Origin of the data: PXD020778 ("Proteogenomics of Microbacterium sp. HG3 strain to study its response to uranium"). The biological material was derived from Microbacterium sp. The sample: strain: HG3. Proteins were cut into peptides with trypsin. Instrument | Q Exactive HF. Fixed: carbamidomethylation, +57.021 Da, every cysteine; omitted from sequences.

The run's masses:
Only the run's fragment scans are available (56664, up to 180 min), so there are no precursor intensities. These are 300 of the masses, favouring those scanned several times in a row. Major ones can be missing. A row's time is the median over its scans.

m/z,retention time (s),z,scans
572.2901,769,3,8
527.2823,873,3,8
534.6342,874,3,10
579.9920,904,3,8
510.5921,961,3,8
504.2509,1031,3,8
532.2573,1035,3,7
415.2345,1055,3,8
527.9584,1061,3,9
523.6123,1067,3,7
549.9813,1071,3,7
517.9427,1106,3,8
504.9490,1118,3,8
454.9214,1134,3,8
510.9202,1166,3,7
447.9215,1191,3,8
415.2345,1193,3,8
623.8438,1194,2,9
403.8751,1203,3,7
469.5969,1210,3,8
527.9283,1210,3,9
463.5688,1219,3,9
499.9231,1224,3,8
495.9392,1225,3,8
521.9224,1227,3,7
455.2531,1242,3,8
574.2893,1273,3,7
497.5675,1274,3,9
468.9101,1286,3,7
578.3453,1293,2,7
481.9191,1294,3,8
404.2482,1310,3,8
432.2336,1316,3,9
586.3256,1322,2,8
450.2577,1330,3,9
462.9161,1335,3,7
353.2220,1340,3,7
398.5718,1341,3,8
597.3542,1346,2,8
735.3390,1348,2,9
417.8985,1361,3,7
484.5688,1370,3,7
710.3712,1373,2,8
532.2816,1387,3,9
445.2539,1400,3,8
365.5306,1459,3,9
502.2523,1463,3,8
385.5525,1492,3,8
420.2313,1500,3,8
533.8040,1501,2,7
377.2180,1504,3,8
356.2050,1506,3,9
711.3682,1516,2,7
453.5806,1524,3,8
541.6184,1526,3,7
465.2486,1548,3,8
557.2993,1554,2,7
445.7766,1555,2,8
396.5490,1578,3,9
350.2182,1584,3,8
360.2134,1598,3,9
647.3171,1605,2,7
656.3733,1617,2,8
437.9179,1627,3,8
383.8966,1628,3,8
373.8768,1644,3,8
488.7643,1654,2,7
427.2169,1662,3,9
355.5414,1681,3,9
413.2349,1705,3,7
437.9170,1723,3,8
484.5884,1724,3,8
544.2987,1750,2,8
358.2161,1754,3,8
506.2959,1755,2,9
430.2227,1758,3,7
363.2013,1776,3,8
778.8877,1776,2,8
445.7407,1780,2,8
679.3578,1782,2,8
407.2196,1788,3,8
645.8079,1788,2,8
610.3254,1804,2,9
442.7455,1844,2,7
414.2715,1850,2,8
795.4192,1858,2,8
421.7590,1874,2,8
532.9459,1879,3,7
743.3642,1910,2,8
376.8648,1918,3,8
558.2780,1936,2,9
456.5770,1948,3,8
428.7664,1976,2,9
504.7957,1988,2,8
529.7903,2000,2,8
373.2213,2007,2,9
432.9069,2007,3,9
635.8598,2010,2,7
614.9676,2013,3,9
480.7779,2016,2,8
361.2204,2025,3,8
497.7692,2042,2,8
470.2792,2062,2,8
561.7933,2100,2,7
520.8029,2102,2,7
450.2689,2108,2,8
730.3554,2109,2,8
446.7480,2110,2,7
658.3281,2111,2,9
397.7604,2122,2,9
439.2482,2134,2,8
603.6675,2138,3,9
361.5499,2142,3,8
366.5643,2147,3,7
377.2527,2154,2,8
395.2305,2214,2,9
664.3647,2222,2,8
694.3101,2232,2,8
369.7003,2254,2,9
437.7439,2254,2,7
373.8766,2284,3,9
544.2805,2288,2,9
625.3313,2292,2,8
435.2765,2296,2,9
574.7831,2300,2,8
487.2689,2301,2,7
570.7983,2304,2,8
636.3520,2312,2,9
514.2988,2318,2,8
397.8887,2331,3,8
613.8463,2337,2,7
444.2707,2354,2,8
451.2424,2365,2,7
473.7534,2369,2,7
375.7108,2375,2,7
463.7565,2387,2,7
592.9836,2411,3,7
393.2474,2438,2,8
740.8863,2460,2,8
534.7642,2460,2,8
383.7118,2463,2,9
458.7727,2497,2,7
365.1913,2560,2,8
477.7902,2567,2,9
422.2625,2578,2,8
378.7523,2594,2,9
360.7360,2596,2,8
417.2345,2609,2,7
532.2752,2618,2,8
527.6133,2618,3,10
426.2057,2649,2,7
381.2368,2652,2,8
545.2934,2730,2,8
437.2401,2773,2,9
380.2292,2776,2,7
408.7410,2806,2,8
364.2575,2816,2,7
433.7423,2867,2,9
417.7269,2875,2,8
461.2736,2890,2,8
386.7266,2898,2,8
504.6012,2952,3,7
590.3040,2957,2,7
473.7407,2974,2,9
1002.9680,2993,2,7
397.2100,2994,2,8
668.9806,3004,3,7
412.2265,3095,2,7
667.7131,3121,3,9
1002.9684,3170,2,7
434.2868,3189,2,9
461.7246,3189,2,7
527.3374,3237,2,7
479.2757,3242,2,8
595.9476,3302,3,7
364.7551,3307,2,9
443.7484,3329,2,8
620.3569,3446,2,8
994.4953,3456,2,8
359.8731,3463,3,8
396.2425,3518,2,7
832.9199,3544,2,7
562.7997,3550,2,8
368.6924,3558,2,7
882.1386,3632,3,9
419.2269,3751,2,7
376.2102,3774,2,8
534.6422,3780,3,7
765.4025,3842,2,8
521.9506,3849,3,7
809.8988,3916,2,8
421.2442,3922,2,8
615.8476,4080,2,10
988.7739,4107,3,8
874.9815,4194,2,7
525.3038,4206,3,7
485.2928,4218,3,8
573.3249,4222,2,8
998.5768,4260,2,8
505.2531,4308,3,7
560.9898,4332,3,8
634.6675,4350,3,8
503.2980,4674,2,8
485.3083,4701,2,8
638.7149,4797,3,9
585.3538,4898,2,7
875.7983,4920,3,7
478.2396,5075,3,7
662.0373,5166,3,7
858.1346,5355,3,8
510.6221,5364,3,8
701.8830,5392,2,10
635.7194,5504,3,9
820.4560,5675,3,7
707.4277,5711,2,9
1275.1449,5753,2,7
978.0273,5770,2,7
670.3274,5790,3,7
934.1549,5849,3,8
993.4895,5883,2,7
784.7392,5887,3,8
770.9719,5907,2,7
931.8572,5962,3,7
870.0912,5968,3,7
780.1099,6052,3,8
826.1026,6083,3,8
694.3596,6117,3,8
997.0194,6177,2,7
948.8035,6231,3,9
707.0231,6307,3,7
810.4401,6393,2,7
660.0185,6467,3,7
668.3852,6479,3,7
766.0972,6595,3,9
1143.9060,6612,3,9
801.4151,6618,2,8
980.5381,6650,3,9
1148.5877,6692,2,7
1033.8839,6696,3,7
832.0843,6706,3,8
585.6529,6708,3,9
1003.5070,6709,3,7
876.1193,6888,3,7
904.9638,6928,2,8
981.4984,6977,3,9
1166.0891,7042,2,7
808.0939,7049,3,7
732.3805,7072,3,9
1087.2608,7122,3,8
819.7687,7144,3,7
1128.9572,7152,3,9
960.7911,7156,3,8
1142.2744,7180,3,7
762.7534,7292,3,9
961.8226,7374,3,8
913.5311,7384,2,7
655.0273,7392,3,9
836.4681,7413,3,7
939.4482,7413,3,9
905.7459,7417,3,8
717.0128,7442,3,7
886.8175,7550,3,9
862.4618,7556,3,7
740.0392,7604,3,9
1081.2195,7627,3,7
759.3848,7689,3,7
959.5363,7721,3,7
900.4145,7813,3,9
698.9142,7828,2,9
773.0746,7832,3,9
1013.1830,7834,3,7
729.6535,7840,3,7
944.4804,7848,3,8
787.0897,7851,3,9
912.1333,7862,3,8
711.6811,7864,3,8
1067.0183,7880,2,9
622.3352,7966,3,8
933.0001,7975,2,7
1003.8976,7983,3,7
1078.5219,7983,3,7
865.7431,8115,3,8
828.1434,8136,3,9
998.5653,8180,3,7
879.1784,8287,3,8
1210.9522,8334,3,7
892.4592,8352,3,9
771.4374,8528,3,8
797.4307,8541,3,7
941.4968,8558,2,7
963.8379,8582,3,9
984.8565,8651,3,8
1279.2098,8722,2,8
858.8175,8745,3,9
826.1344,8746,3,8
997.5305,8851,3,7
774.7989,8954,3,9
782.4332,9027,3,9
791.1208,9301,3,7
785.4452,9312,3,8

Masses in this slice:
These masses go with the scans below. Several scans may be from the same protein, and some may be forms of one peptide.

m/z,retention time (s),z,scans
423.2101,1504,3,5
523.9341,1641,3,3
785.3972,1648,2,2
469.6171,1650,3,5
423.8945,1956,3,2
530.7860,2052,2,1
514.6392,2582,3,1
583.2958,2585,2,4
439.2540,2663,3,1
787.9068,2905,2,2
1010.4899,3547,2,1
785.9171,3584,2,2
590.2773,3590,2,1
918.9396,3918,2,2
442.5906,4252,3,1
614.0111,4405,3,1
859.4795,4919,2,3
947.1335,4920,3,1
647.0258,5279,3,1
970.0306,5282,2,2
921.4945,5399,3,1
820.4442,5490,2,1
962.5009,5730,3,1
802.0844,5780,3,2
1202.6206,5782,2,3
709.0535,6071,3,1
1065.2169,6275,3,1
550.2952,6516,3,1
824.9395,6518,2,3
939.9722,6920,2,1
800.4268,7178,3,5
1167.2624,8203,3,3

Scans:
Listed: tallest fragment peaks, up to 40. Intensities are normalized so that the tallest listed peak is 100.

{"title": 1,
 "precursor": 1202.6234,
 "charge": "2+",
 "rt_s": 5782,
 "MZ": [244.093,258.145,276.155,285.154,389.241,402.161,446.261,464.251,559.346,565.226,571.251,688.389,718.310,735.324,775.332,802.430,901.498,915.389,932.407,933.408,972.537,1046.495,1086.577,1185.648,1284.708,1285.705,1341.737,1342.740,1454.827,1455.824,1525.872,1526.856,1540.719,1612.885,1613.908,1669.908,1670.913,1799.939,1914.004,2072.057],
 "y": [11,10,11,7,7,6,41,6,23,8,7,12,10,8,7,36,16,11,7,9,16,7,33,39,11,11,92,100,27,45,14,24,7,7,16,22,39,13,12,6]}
Candidate sequences:
- GIYGTNEGSAIGVVNAVNELGLEK, almost certain
Source protein: ABC transporter substrate-binding protein (NMQ05_16040, A0ACD4B5K0, Microbacterium maritypicum)
Explained peaks: {"1342.74": "y13+ isotope", "1341.74": "y13+", "1455.82": "y14+ isotope", "446.26": "y4+", "1185.65": "y11+", "1670.91": "y17+ isotope", "802.43": "y7+", "1086.58": "y10+", "1454.83": "y14+", "559.35": "y5+", "1669.91": "y17+", "901.50": "y8+", "972.54": "y9+", "1525.87": "y15+", "688.39": "y6+", "244.09": "int. NE", "1285.71": "y12+ isotope", "276.16": "y2+", "1284.71": "y12+", "258.15": "y2-H2O+", "718.31": "b7-NH3+", "933.41": "b10-NH3+", "735.32": "b7+", "1612.89": "y16+", "389.24": "y3+", "285.15": "int. VNA", "932.41": "b10-H2O+", "775.33": "b8-NH3+", "402.16": "int. GTNE"}

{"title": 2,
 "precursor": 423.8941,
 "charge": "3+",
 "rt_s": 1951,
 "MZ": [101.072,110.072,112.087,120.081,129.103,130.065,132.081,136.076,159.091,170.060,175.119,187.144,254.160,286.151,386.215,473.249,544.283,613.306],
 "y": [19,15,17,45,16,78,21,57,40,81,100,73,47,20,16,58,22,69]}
Candidate sequences:
- RPFPDLASPNR, almost certain
Source protein: DNA polymerase I (polA, A0A4Y4B5C0, Microbacterium maritypicum)
Explained peaks: {"175.12": "y1+", "613.31": "b5+", "473.25": "y4+", "254.16": "b2+", "120.08": "imm F", "544.28": "y5+", "112.09": "imm R-NH3", "386.22": "y3+"}

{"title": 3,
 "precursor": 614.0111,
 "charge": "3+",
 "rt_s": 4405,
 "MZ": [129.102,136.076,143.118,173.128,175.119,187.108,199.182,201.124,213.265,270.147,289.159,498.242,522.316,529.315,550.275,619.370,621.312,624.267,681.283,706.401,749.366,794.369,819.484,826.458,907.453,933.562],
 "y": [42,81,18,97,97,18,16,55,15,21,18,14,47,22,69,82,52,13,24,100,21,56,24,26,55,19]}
Candidate sequences: unknown

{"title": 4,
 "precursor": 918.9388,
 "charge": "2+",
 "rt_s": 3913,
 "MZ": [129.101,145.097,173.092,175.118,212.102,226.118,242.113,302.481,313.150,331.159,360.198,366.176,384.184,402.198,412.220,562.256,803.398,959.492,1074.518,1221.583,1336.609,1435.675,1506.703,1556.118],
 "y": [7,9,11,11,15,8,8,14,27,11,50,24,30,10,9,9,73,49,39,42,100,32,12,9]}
Candidate sequences:
- ASATAVDFDGVGALSDGQR, almost certain
Explained peaks: {"1336.61": "y13+", "803.40": "y8+", "360.20": "y3+", "959.49": "y10+", "1221.58": "y12+", "1074.52": "y11+", "1435.68": "y14+", "384.18": "b5-H2O+", "313.15": "b4-H2O+", "212.10": "b3-H2O+", "1506.70": "y15+", "175.12": "y1+", "173.09": "int. AT", "331.16": "b4+", "402.20": "b5+", "562.26": "y5+", "145.10": "int. AT-CO"}

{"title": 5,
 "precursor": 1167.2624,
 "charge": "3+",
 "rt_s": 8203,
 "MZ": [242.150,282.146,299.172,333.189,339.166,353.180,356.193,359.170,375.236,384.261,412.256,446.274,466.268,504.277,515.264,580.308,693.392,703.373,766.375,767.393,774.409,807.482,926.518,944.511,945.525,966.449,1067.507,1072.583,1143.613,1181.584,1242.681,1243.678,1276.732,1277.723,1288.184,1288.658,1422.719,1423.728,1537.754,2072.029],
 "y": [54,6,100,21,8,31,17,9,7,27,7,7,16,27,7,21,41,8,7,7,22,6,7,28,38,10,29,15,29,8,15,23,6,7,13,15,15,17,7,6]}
Candidate sequences:
- IQGIGPNFVPDVLDREVLDEILTAEFDESIR, highly likely
Source protein: Cysteine synthase (cysK, A0AAJ5SL78, Microbacterium maritypicum)
Explained peaks: {"299.17": "b3+", "242.15": "b2+", "1067.51": "y9+", "504.28": "y4+", "384.26": "a4+", "1423.73": "y12+ isotope", "356.19": "int. QGIG", "1422.72": "y12+", "966.45": "y8+", "359.17": "int. PNF", "766.38": "y6+", "1537.75": "y13+", "412.26": "b4+", "375.24": "y3+", "926.52": "b9+", "282.15": "b3-NH3+"}

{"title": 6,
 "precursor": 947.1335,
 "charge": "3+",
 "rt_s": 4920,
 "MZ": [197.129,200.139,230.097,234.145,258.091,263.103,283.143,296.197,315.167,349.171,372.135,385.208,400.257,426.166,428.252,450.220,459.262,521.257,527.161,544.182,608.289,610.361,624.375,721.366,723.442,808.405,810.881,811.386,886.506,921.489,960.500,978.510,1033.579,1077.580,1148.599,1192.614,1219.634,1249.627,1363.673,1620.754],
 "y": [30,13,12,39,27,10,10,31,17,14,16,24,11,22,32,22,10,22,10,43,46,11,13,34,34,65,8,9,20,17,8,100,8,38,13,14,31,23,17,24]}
Candidate sequences:
- AKDIPVVYFDAPCNGDVGLSLSATDSK, almost certain
Source protein: ABC transporter substrate-binding protein (NMQ05_16040, A0ACD4B5K0, Microbacterium maritypicum)
Explained peaks: {"978.51": "y10+", "808.41": "y8+", "608.29": "y6+", "544.18": "int. PCNGD", "234.15": "y2+", "1077.58": "y11+", "721.37": "y7+", "723.44": "b7+", "428.25": "b4+", "1219.63": "b11+", "296.20": "int. PVV", "197.13": "int. PV", "258.09": "int. PC", "1620.75": "y16+", "385.21": "int. DVGL", "1249.63": "y13+", "450.22": "y4+", "521.26": "y5+", "426.17": "int. YFD", "886.51": "b8+", "1363.67": "y14+", "315.17": "b3+", "921.49": "y9+", "372.14": "int. PCN", "349.17": "y3+", "1192.61": "y12+", "200.14": "b2+", "624.38": "b6+", "1148.60": "b10+", "230.10": "int. PC-CO", "400.26": "a4+", "263.10": "int. FD", "459.26": "int. PVVY", "811.39": "y16++ isotope", "960.50": "y10-H2O+", "1033.58": "b9+", "810.88": "y16++"}

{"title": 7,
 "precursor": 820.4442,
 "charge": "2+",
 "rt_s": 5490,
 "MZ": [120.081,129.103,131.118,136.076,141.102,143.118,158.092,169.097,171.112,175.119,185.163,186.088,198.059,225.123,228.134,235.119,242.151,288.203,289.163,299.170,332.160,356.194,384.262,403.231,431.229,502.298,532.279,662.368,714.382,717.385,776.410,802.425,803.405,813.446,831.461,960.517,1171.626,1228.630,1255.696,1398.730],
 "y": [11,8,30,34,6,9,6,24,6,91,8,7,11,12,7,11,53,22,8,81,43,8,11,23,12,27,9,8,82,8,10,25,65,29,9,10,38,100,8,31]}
Candidate sequences:
- IQGIGPNFVPDVLDR, almost certain
Source protein: Cysteine synthase (cysK, A0AAJ5SL78, Microbacterium maritypicum)
Explained peaks: {"1228.63": "y11+", "175.12": "y1+", "714.38": "y6+", "299.17": "b3+", "242.15": "b2+", "1171.63": "y10+", "1398.73": "y13+", "813.45": "y7+", "502.30": "y4+", "403.23": "y3+", "225.12": "b2-NH3+", "120.08": "imm F", "960.52": "y8+", "143.12": "int. GI-CO", "662.37": "b7-H2O+", "356.19": "int. QGIG", "186.09": "int. QG", "228.13": "int. GIG", "171.11": "int. GI", "158.09": "y1-NH3+"}

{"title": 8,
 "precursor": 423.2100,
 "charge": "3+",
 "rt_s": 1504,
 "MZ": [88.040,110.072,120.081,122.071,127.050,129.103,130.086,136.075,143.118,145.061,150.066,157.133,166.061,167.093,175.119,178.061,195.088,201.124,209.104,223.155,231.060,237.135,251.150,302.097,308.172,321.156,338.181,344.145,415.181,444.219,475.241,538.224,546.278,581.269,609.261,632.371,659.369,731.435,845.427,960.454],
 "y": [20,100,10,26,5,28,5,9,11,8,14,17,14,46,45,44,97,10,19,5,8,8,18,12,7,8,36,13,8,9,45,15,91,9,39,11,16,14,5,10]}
Candidate sequences:
- GHLDDAIAHYR, almost certain
Explained peaks: {"110.07": "imm H", "195.09": "b2+", "546.28": "y4+", "167.09": "a2+", "175.12": "y1+", "475.24": "y3+", "609.26": "b6+", "338.18": "y2+", "88.04": "imm D", "209.10": "int. AH", "251.15": "int. HL", "659.37": "y5+", "538.22": "b5+", "344.15": "int. LDD", "302.10": "int. DDA", "960.45": "y8+", "136.08": "imm Y", "581.27": "a6+", "415.18": "int. LDDA", "321.16": "y2-NH3+", "231.06": "int. DD", "308.17": "b3+", "845.43": "y7+", "223.16": "int. HL-CO"}

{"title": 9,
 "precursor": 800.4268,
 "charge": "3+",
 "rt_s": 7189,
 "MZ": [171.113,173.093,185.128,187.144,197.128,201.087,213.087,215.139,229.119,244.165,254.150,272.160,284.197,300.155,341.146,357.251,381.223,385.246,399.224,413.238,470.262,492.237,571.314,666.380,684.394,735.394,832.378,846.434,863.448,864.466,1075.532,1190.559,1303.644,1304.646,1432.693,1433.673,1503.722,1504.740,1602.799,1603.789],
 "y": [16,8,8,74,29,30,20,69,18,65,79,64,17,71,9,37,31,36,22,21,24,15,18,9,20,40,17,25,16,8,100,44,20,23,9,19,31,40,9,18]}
Candidate sequences:
- ITGILDALVAEIDPDQPWAHPK, almost certain
Explained peaks: {"1075.53": "y9+", "254.15": "b3-H2O+", "187.14": "a2+", "300.16": "int. LDA", "215.14": "b2+", "244.17": "y2+", "272.16": "b3+", "1190.56": "y10+", "735.39": "y6+", "357.25": "a4+", "385.25": "b4+", "1503.72": "y13+", "381.22": "y3+", "201.09": "int. AE", "197.13": "b2-H2O+", "846.43": "y7-NH3+", "1304.65": "y11+ isotope", "399.22": "int. GILD", "413.24": "int. ILDA", "684.39": "b7+", "213.09": "int. DP", "1303.64": "y11+", "229.12": "int. LD", "284.20": "int. GIL", "171.11": "int. GI", "863.45": "y7+", "492.24": "int. PWAH", "666.38": "b7-H2O+", "341.15": "int. PDQ", "1432.69": "y12+", "1602.80": "y14+", "185.13": "int. AL", "173.09": "int. AE-CO"}

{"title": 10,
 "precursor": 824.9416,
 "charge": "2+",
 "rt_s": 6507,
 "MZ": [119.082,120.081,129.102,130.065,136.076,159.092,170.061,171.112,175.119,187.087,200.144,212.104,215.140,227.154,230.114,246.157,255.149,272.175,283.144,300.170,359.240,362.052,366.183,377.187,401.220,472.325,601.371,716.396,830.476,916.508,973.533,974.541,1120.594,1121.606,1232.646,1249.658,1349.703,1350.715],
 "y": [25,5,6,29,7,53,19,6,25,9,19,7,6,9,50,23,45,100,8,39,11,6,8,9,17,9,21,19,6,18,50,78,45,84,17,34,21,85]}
Candidate sequences:
- WLTQFGSLDELIAR, almost certain
Source protein: DNA polymerase I (polA, A0A4Y4B5C0, Microbacterium maritypicum)
Explained peaks: {"272.18": "a2+", "159.09": "imm W", "230.11": "int. TQ", "973.53": "y9+", "1120.59": "y10+", "300.17": "b2+", "175.12": "y1+", "246.16": "y2+", "1349.70": "y12+", "601.37": "y5+", "716.40": "y6+", "916.51": "y8+", "401.22": "b3+", "359.24": "y3+", "472.33": "y4+", "212.10": "int. TQ-H2O", "215.14": "int. LT", "120.08": "imm F"}

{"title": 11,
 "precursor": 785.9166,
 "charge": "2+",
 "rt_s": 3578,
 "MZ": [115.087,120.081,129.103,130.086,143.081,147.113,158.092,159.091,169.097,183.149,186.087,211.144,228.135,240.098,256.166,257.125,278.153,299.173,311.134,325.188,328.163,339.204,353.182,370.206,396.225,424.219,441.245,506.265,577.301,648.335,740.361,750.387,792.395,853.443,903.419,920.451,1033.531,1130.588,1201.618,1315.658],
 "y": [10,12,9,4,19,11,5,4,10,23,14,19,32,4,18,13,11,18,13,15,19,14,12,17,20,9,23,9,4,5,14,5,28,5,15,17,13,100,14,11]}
Candidate sequences:
- AALNAPIQGSAADIMK, almost certain
Source protein: DNA polymerase I (polA, A0A4Y4B5C0, Microbacterium maritypicum)
Explained peaks: {"1130.59": "y11+", "228.14": "int. LN", "792.40": "y8+", "183.15": "int. PI-CO", "441.25": "b5+", "396.23": "int. LNAP", "143.08": "b2+", "211.14": "int. PI", "256.17": "b3+", "299.17": "int. ALN", "920.45": "y9+", "370.21": "b4+", "903.42": "y9-NH3+", "1201.62": "y12+", "339.20": "int. PIQ", "186.09": "int. NA", "1033.53": "y10+", "353.18": "b4-NH3+", "147.11": "y1+", "278.15": "y2+", "1315.66": "y13+", "169.10": "int. AP", "115.09": "a2+", "129.10": "y1-H2O+", "424.22": "b5-NH3+", "506.27": "y4+", "750.39": "y15++", "158.09": "int. NA-CO", "648.34": "y6+", "130.09": "y1-NH3+", "577.30": "y5+"}

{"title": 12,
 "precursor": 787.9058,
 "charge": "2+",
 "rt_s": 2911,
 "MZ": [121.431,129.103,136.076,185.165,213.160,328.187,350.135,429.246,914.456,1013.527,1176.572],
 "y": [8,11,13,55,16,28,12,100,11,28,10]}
Candidate sequences:
- LVDAYVEEQVPNAK, highly likely
Explained peaks: {"429.25": "y4+", "185.17": "a2+", "1013.53": "y9+", "328.19": "b3+", "213.16": "b2+", "136.08": "imm Y", "350.14": "int. DAY", "914.46": "y8+", "129.10": "y1-H2O+"}

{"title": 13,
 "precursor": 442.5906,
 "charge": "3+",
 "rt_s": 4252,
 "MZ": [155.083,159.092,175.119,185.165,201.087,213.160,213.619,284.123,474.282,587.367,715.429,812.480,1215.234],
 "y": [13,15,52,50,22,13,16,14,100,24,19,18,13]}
Candidate sequences:
- IVAETPGAIWIR, almost certain
Source protein: Cysteine synthase (cysK, A0AAJ5SL78, Microbacterium maritypicum)
Explained peaks: {"474.28": "y3+", "175.12": "y1+", "185.17": "a2+", "587.37": "y4+", "201.09": "int. AE", "715.43": "y6+", "812.48": "y7+", "159.09": "imm W", "213.16": "b2+", "155.08": "int. PG"}

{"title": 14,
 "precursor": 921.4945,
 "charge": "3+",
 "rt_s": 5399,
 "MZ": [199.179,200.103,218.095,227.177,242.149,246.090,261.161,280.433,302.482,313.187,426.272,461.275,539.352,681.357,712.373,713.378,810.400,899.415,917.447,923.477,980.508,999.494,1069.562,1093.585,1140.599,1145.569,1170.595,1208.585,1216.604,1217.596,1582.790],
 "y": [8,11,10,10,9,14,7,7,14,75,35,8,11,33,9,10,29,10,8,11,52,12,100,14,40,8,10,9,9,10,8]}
Candidate sequences:
- IAQLLVDGEKITDGTDLGIEGYNSLK, highly likely
Explained peaks: {"313.19": "b3+", "980.51": "y9+", "426.27": "b4+", "681.36": "y6+", "810.40": "y7+", "1093.59": "y10+", "200.10": "int. AQ", "539.35": "b5+", "923.48": "y8+", "227.18": "int. LL", "242.15": "int. QL", "1582.79": "y15+", "199.18": "int. LL-CO", "461.28": "y4+"}

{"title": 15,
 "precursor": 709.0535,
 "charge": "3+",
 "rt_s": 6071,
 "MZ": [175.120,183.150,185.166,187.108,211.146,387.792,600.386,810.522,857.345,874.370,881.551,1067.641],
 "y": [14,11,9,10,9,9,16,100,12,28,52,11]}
Candidate sequences:
- QMQQTAEGLASVAPILQLAR, highly likely
Explained peaks: {"810.52": "y7+", "881.55": "y8+", "874.37": "b8+", "600.39": "y5+", "175.12": "y1+", "857.35": "b8-NH3+", "183.15": "int. PI-CO", "1067.64": "y10+", "187.11": "int. SV", "211.15": "int. PI"}

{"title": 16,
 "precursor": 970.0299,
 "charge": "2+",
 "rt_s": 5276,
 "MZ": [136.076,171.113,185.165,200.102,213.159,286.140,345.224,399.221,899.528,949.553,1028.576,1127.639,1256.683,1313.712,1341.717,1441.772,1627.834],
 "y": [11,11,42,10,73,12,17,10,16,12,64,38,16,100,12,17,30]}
Candidate sequences:
- VLVDAQGEVEALQLEGIR, almost certain
Explained peaks: {"1313.71": "y12+", "213.16": "b2+", "1028.58": "y9+", "185.17": "a2+", "1127.64": "y10+", "1627.83": "y15+", "1441.77": "y13+", "345.22": "y3+", "1256.68": "y11+", "899.53": "y8+", "286.14": "int. VDA", "171.11": "int. GI", "399.22": "int. LVDA", "200.10": "int. AQ"}

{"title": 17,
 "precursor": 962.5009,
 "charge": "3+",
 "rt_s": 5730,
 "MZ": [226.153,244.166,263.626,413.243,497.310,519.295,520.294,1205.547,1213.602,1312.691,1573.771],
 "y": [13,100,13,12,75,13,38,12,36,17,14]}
Candidate sequences:
- YGVRPEQYPDIAALVGETSDNLPGVPK, about even
Source protein: DNA polymerase I (polA, A0A4Y4B5C0, Microbacterium maritypicum), if the peptide is right
Explained peaks: {"244.17": "y2+", "497.31": "y5+", "1213.60": "y12+", "1312.69": "y13+", "1573.77": "b14+", "226.15": "y2-H2O+", "1205.55": "b10+"}

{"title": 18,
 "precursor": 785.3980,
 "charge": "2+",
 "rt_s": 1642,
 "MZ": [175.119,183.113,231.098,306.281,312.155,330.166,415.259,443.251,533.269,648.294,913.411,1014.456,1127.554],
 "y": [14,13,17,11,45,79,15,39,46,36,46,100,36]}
Candidate sequences:
- LSELLTQHDAASER, almost certain
Explained peaks: {"1014.46": "y9+", "330.17": "b3+", "533.27": "y5+", "913.41": "y8+", "312.16": "b3-H2O+", "443.25": "b4+", "1127.55": "y10+", "648.29": "y6+", "175.12": "y1+", "183.11": "b2-H2O+"}

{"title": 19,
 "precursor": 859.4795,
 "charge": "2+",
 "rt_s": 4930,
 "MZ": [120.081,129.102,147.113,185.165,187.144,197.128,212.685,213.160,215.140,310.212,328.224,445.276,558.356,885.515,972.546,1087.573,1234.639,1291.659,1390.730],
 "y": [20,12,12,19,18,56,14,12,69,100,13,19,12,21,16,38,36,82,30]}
Candidate sequences:
- ITIVGFDSGAAQINAIK, almost certain
Source protein: ABC transporter substrate-binding protein (NMQ05_16040, A0ACD4B5K0, Microbacterium maritypicum)
Explained peaks: {"310.21": "b3-H2O+", "1291.66": "y13+", "215.14": "b2+", "197.13": "b2-H2O+", "1087.57": "y11+", "1234.64": "y12+", "1390.73": "y14+", "885.52": "y9+", "120.08": "imm F", "445.28": "y4+", "185.17": "int. IV-CO", "187.14": "a2+", "972.55": "y10+", "328.22": "b3+", "558.36": "y5+", "213.16": "int. IV", "129.10": "y1-H2O+", "147.11": "y1+"}

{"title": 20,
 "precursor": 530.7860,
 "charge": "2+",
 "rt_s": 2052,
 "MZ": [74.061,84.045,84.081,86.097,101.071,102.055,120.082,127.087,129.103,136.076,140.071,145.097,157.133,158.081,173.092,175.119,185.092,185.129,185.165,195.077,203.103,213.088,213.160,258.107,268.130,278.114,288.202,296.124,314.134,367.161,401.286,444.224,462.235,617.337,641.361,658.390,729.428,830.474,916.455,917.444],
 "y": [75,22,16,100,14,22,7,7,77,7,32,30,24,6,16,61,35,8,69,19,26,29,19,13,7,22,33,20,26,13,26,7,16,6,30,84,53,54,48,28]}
Candidate sequences:
- ETTAQEILR, almost certain
Source protein: Cysteine synthase (cysK, A0AAJ5SL78, Microbacterium maritypicum)
Explained peaks: {"86.10": "imm L/I", "658.39": "y5+", "74.06": "imm T", "175.12": "y1+", "830.47": "y7+", "729.43": "y6+", "288.20": "y2+", "145.10": "int. TA-CO", "641.36": "y5-NH3+", "213.09": "b2-H2O+", "401.29": "y3+", "314.13": "b3-H2O+", "203.10": "a2+", "102.06": "a1+", "84.05": "imm E-H2O", "173.09": "int. TA", "101.07": "imm Q", "258.11": "int. QE"}

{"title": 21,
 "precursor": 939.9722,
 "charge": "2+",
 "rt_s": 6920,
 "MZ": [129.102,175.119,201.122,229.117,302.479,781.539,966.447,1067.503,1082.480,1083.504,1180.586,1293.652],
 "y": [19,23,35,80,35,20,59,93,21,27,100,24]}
Candidate sequences:
- EVLDEILTAEFDESIR, highly likely
Source protein: Cysteine synthase (cysK, A0AAJ5SL78, Microbacterium maritypicum)
Explained peaks: {"1180.59": "y10+", "1067.50": "y9+", "229.12": "b2+", "966.45": "y8+", "201.12": "a2+", "1293.65": "y11+", "175.12": "y1+"}

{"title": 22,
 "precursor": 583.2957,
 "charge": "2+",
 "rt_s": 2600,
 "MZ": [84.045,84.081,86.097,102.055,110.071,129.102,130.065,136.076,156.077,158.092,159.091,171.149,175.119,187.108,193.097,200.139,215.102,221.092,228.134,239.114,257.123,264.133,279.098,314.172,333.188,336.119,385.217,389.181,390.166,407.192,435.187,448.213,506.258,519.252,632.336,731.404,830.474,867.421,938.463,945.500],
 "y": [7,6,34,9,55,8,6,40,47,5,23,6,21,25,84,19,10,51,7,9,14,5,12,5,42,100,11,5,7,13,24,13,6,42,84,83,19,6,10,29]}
Candidate sequences:
- GYDVVIADSAR, almost certain
Explained peaks: {"336.12": "b3+", "632.34": "y6+", "193.10": "a2+", "731.40": "y7+", "221.09": "b2+", "333.19": "y3+", "519.25": "y5+", "136.08": "imm Y", "86.10": "imm L/I", "945.50": "y9+", "187.11": "int. DV-CO", "435.19": "b4+", "175.12": "y1+", "830.47": "y8+", "407.19": "a4+", "448.21": "y4+", "279.10": "int. YD", "215.10": "int. DV", "158.09": "y1-NH3+", "314.17": "int. DVV"}

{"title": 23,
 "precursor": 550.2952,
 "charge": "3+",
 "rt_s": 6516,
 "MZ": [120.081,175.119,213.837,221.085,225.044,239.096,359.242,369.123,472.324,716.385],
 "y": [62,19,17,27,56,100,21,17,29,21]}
The same neutral mass as scan 10, at another charge and at about the same time. Recurring here: scan 10's y1+, y3+, y4+ and y6+.
Candidate sequences:
- WLTQFGSLDELIAR, highly likely
Source protein: DNA polymerase I (polA, A0A4Y4B5C0, Microbacterium maritypicum)
Explained peaks: {"120.08": "imm F", "472.32": "y4+", "716.39": "y6+", "359.24": "y3+", "175.12": "y1+"}

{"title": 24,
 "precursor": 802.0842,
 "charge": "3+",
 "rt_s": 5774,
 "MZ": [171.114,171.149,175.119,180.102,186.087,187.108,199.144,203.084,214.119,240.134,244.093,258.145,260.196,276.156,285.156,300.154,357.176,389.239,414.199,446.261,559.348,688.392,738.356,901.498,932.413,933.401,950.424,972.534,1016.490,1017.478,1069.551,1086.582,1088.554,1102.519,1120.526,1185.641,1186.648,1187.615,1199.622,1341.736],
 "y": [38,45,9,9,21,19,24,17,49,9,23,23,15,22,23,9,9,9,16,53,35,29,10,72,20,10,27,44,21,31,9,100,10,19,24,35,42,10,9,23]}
Same neutral mass as scan 1, at another charge and at about the same time. Recurring here: scan 1's y4+, y5+, y6+, y8+, y9+, y10+, y11+ and y13+.
Candidate sequences:
- GIYGTNEGSAIGVVNAVNELGLEK, almost certain
Source protein: ABC transporter substrate-binding protein (NMQ05_16040, A0ACD4B5K0, Microbacterium maritypicum)
Explained peaks: {"1086.58": "y10+", "901.50": "y8+", "446.26": "y4+", "214.12": "int. VN", "171.15": "int. VV-CO", "972.53": "y9+", "1186.65": "y11+ isotope", "171.11": "b2+", "559.35": "y5+", "1185.64": "y11+", "688.39": "y6+", "950.42": "b10+", "1120.53": "b12+", "199.14": "int. VV", "1341.74": "y13+", "285.16": "int. VNA", "258.15": "y2-H2O+", "244.09": "int. NE", "276.16": "y2+", "186.09": "int. NA", "932.41": "b10-H2O+", "1102.52": "b12-H2O+", "414.20": "int. AVNE", "933.40": "b10-NH3+", "389.24": "y3+", "1069.55": "y10-NH3+", "300.15": "int. ELG", "357.18": "int. NEL"}

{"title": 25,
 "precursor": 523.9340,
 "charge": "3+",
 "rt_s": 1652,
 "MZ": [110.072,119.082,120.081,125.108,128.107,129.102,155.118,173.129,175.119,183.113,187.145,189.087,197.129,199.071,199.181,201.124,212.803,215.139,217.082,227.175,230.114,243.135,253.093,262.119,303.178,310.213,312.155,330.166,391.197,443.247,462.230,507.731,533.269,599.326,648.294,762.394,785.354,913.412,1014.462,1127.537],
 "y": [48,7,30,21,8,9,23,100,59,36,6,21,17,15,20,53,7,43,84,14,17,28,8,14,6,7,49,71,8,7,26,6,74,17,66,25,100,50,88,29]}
Same neutral mass as scan 18, at another charge and at about the same time. The peaks in common include that scan's b3+, b4+, y1+, y5+, y6+, y8+, y9+ and y10+.
Candidate sequences:
- LSELLTQHDAASER, almost certain
Explained peaks: {"785.35": "y7+", "173.13": "a2+", "1014.46": "y9+", "217.08": "int. SE", "533.27": "y5+", "330.17": "b3+", "648.29": "y6+", "175.12": "y1+", "201.12": "b2+", "913.41": "y8+", "312.16": "b3-H2O+", "110.07": "imm H", "215.14": "int. LT", "183.11": "b2-H2O+", "1127.54": "y10+", "243.14": "int. EL", "462.23": "y4+", "189.09": "int. SE-CO", "199.18": "int. LL-CO", "197.13": "int. LT-H2O", "230.11": "int. TQ", "199.07": "int. SE-H2O", "227.18": "int. LL", "391.20": "y3+", "253.09": "int. HD", "443.25": "b4+", "507.73": "y9++", "187.15": "int. LT-CO"}

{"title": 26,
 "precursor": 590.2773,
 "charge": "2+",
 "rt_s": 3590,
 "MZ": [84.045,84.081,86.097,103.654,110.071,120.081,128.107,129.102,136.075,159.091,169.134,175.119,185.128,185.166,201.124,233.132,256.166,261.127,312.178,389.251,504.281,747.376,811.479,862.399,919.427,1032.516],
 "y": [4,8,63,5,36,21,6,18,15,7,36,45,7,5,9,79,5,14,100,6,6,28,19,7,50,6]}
Candidate sequences:
- M(ox)LDHYQQTK, highly likely
Source protein: Aldehyde dehydrogenase (F6W70_17050, A0AAD3ZXC4, Microbacterium maritypicum)
Explained peaks: {"233.13": "a2+", "86.10": "imm L/I", "919.43": "y7+", "110.07": "imm H", "129.10": "y1-H2O+", "136.08": "imm Y", "261.13": "b2+", "84.08": "imm K-NH3", "1032.52": "y8+", "504.28": "y4+", "84.05": "imm Q-NH3"}

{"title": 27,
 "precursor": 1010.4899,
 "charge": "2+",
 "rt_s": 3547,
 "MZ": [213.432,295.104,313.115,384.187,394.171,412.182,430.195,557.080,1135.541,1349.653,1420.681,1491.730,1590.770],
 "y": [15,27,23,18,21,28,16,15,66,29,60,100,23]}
Candidate sequences:
- EGGSVVAADVSTEGLDDTVAK, highly likely
Explained peaks: {"1491.73": "y15+", "1135.54": "y11+", "1420.68": "y14+", "1349.65": "y13+", "412.18": "b5-H2O+", "313.12": "b4-H2O+", "1590.77": "y16+", "430.20": "b5+"}

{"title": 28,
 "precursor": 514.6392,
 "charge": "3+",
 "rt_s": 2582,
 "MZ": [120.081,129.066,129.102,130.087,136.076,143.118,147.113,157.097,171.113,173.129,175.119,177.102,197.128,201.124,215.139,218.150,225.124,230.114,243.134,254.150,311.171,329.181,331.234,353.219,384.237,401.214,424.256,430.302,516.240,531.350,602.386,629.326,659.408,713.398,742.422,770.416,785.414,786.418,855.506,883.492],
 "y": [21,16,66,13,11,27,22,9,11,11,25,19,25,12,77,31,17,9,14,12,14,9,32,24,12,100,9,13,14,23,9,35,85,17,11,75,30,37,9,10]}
Candidate sequences:
- LNRVTEGLGATVLAK, almost certain
Source protein: Cysteine synthase (cysK, A0AAJ5SL78, Microbacterium maritypicum)
Explained peaks: {"659.41": "y7+", "770.42": "b7+", "129.10": "y1-H2O+", "331.23": "y3+", "218.15": "y2+", "531.35": "y5+", "147.11": "y1+", "713.40": "b6+", "130.09": "y1-NH3+", "430.30": "y4+", "201.12": "y2-NH3+", "384.24": "b3+", "742.42": "a7+", "883.49": "b8+", "602.39": "y6+", "329.18": "int. GATV", "855.51": "a8+", "230.11": "int. GAT"}

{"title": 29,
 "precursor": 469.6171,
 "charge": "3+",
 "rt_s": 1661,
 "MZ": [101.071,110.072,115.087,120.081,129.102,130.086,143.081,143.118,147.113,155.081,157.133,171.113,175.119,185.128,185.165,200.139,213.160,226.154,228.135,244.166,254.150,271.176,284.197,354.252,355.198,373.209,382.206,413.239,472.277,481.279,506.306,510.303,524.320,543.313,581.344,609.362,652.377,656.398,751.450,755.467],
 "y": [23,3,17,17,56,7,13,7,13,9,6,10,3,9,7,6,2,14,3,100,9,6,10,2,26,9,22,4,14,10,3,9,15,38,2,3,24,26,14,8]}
Candidate sequences:
- AAKPGVQVIAVEPK, almost certain
Source protein: Cysteine synthase (cysK, A0AAJ5SL78, Microbacterium maritypicum)
Explained peaks: {"244.17": "y2+", "129.10": "y1-H2O+", "543.31": "y5+", "656.40": "y6+", "355.20": "y3-H2O+", "652.38": "b7+", "101.07": "imm Q", "382.21": "int. PGVQ", "115.09": "a2+", "524.32": "b6+", "226.15": "y2-H2O+", "472.28": "y4+", "751.45": "b8+", "147.11": "y1+", "143.08": "b2+", "481.28": "int. PGVQV", "284.20": "int. VIA", "171.11": "int. AV", "254.15": "b3-NH3+", "185.13": "int. IA", "155.08": "int. PG", "373.21": "y3+", "755.47": "y7+", "130.09": "y1-NH3+", "143.12": "int. AV-CO", "185.17": "int. VI-CO", "157.13": "int. IA-CO", "271.18": "b3+", "200.14": "int. AK", "413.24": "int. IAVE", "228.14": "int. VQ", "506.31": "b6-H2O+", "213.16": "int. VI"}

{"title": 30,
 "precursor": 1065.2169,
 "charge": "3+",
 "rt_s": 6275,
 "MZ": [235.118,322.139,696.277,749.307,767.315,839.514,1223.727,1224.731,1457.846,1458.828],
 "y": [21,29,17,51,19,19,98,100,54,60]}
Candidate sequences:
- TGYSTDAAVLADLQESNPHPFLSLLLQHR, about even
Explained peaks: {"1224.73": "y10+ isotope", "1223.73": "y10+", "1457.85": "y12+", "749.31": "b8-H2O+", "322.14": "b3+", "235.12": "int. PH", "767.32": "b8+", "696.28": "b7+"}

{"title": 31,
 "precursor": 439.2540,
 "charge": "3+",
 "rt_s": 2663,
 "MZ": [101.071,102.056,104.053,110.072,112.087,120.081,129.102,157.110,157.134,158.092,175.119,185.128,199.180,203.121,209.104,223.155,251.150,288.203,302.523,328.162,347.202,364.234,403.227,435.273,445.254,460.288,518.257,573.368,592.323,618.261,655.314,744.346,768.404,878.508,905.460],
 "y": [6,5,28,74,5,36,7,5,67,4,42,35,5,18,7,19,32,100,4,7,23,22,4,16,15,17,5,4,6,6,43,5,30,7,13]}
Candidate sequences:
- IALLHIHDDLR, almost certain
Source protein: DNA polymerase I (polA, A0A4Y4B5C0, Microbacterium maritypicum)
Explained peaks: {"288.20": "y2+", "110.07": "imm H", "157.13": "a2+", "655.31": "y5+", "175.12": "y1+", "185.13": "b2+", "251.15": "int. LH", "768.40": "y6+", "364.23": "int. LLH", "223.16": "int. LH-CO", "435.27": "int. ALLH", "905.46": "y7+", "328.16": "y5++", "518.26": "y4+", "157.11": "y1-H2O+", "112.09": "imm R-NH3", "403.23": "y3+", "158.09": "y1-NH3+"}
Likely also present: MVAHTGFLITAR, charge 3, m/z 439.58; its peaks: y3+ 347.20, y4+ 460.29, y5+ 573.37, b7+ 744.35, y8+ 878.51

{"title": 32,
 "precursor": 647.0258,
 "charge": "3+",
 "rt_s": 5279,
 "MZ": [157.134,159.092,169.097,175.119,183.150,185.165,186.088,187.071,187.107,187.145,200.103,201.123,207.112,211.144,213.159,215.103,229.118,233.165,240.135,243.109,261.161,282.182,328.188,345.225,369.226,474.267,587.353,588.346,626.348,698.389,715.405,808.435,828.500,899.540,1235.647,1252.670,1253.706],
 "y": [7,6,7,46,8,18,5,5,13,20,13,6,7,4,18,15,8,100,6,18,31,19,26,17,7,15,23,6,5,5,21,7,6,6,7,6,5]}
Same neutral mass as scan 16, in a different charge state and at about the same time. Shared peaks include that scan's b2+, y3+ and y8+.
Candidate sequences:
- VLVDAQGEVEALQLEGIR, highly likely
Explained peaks: {"175.12": "y1+", "328.19": "int. LVD", "587.35": "y5+", "715.41": "y6+", "213.16": "b2+", "185.17": "a2+", "345.23": "y3+", "474.27": "y4+", "828.50": "y7+", "899.54": "y8+", "698.39": "y6-NH3+", "626.35": "b6+"}

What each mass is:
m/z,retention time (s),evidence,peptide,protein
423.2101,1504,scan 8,GHLDDAIAHYR,-
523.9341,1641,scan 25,LSELLTQHDAASER,-
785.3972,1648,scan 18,LSELLTQHDAASER,-
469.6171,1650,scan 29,AAKPGVQVIAVEPK,cysK
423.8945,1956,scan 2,RPFPDLASPNR,polA
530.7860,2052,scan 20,ETTAQEILR,cysK
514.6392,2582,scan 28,LNRVTEGLGATVLAK,cysK
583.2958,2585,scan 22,GYDVVIADSAR,-
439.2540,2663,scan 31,IALLHIHDDLR,polA
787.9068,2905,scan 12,LVDAYVEEQVPNAK,-
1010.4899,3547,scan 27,EGGSVVAADVSTEGLDDTVAK,-
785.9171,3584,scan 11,AALNAPIQGSAADIMK,polA
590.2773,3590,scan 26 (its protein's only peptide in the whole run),M(ox)LDHYQQTK,Aldehyde dehydrogenase (A0AAD3ZXC4) (rests on one peptide)
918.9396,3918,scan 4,ASATAVDFDGVGALSDGQR,-
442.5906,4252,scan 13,IVAETPGAIWIR,cysK
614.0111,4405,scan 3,unknown,-
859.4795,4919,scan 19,ITIVGFDSGAAQINAIK,ABC transporter substrate-binding protein (A0ACD4B5K0)
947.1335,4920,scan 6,AKDIPVVYFDAPCNGDVGLSLSATDSK,ABC transporter substrate-binding protein (A0ACD4B5K0)
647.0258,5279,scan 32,VLVDAQGEVEALQLEGIR,-
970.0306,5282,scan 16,VLVDAQGEVEALQLEGIR,-
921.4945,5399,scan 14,IAQLLVDGEKITDGTDLGIEGYNSLK,-
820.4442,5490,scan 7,IQGIGPNFVPDVLDR,cysK
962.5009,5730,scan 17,YGVRPEQYPDIAALVGETSDNLPGVPK (uncertain),"polA, if the peptide is right"
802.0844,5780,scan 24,GIYGTNEGSAIGVVNAVNELGLEK,ABC transporter substrate-binding protein (A0ACD4B5K0)
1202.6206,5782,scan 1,GIYGTNEGSAIGVVNAVNELGLEK,ABC transporter substrate-binding protein (A0ACD4B5K0)
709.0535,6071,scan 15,QMQQTAEGLASVAPILQLAR,-
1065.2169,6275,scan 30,TGYSTDAAVLADLQESNPHPFLSLLLQHR (uncertain),-
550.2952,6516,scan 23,WLTQFGSLDELIAR,polA
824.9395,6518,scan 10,WLTQFGSLDELIAR,polA
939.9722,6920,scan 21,EVLDEILTAEFDESIR,cysK
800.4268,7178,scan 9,ITGILDALVAEIDPDQPWAHPK,-
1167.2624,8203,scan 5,IQGIGPNFVPDVLDREVLDEILTAEFDESIR,cysK

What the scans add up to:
- Scans 1, 6, 19 and 24: 3 peptides of ABC transporter substrate-binding protein (NMQ05_16040, A0ACD4B5K0, Microbacterium maritypicum). These scans cover residues 124-150, 231-254 and 257-273 of its 332 residues.
- Scans 2, 10, 11, 23 and 31: 4 peptides of DNA polymerase I (polA, A0A4Y4B5C0, Microbacterium maritypicum). These scans cover residues 211-224, 771-781 and 790-816 of its 877 residues. Scan 17 may belong here too.
- Scans 5, 7, 13, 20, 21, 28 and 29: 7 peptides of Cysteine synthase (cysK, A0AAJ5SL78, Microbacterium maritypicum). These scans cover residues 20-34, 133-144, 157-165, 193-206 and 221-251 of its 312 residues.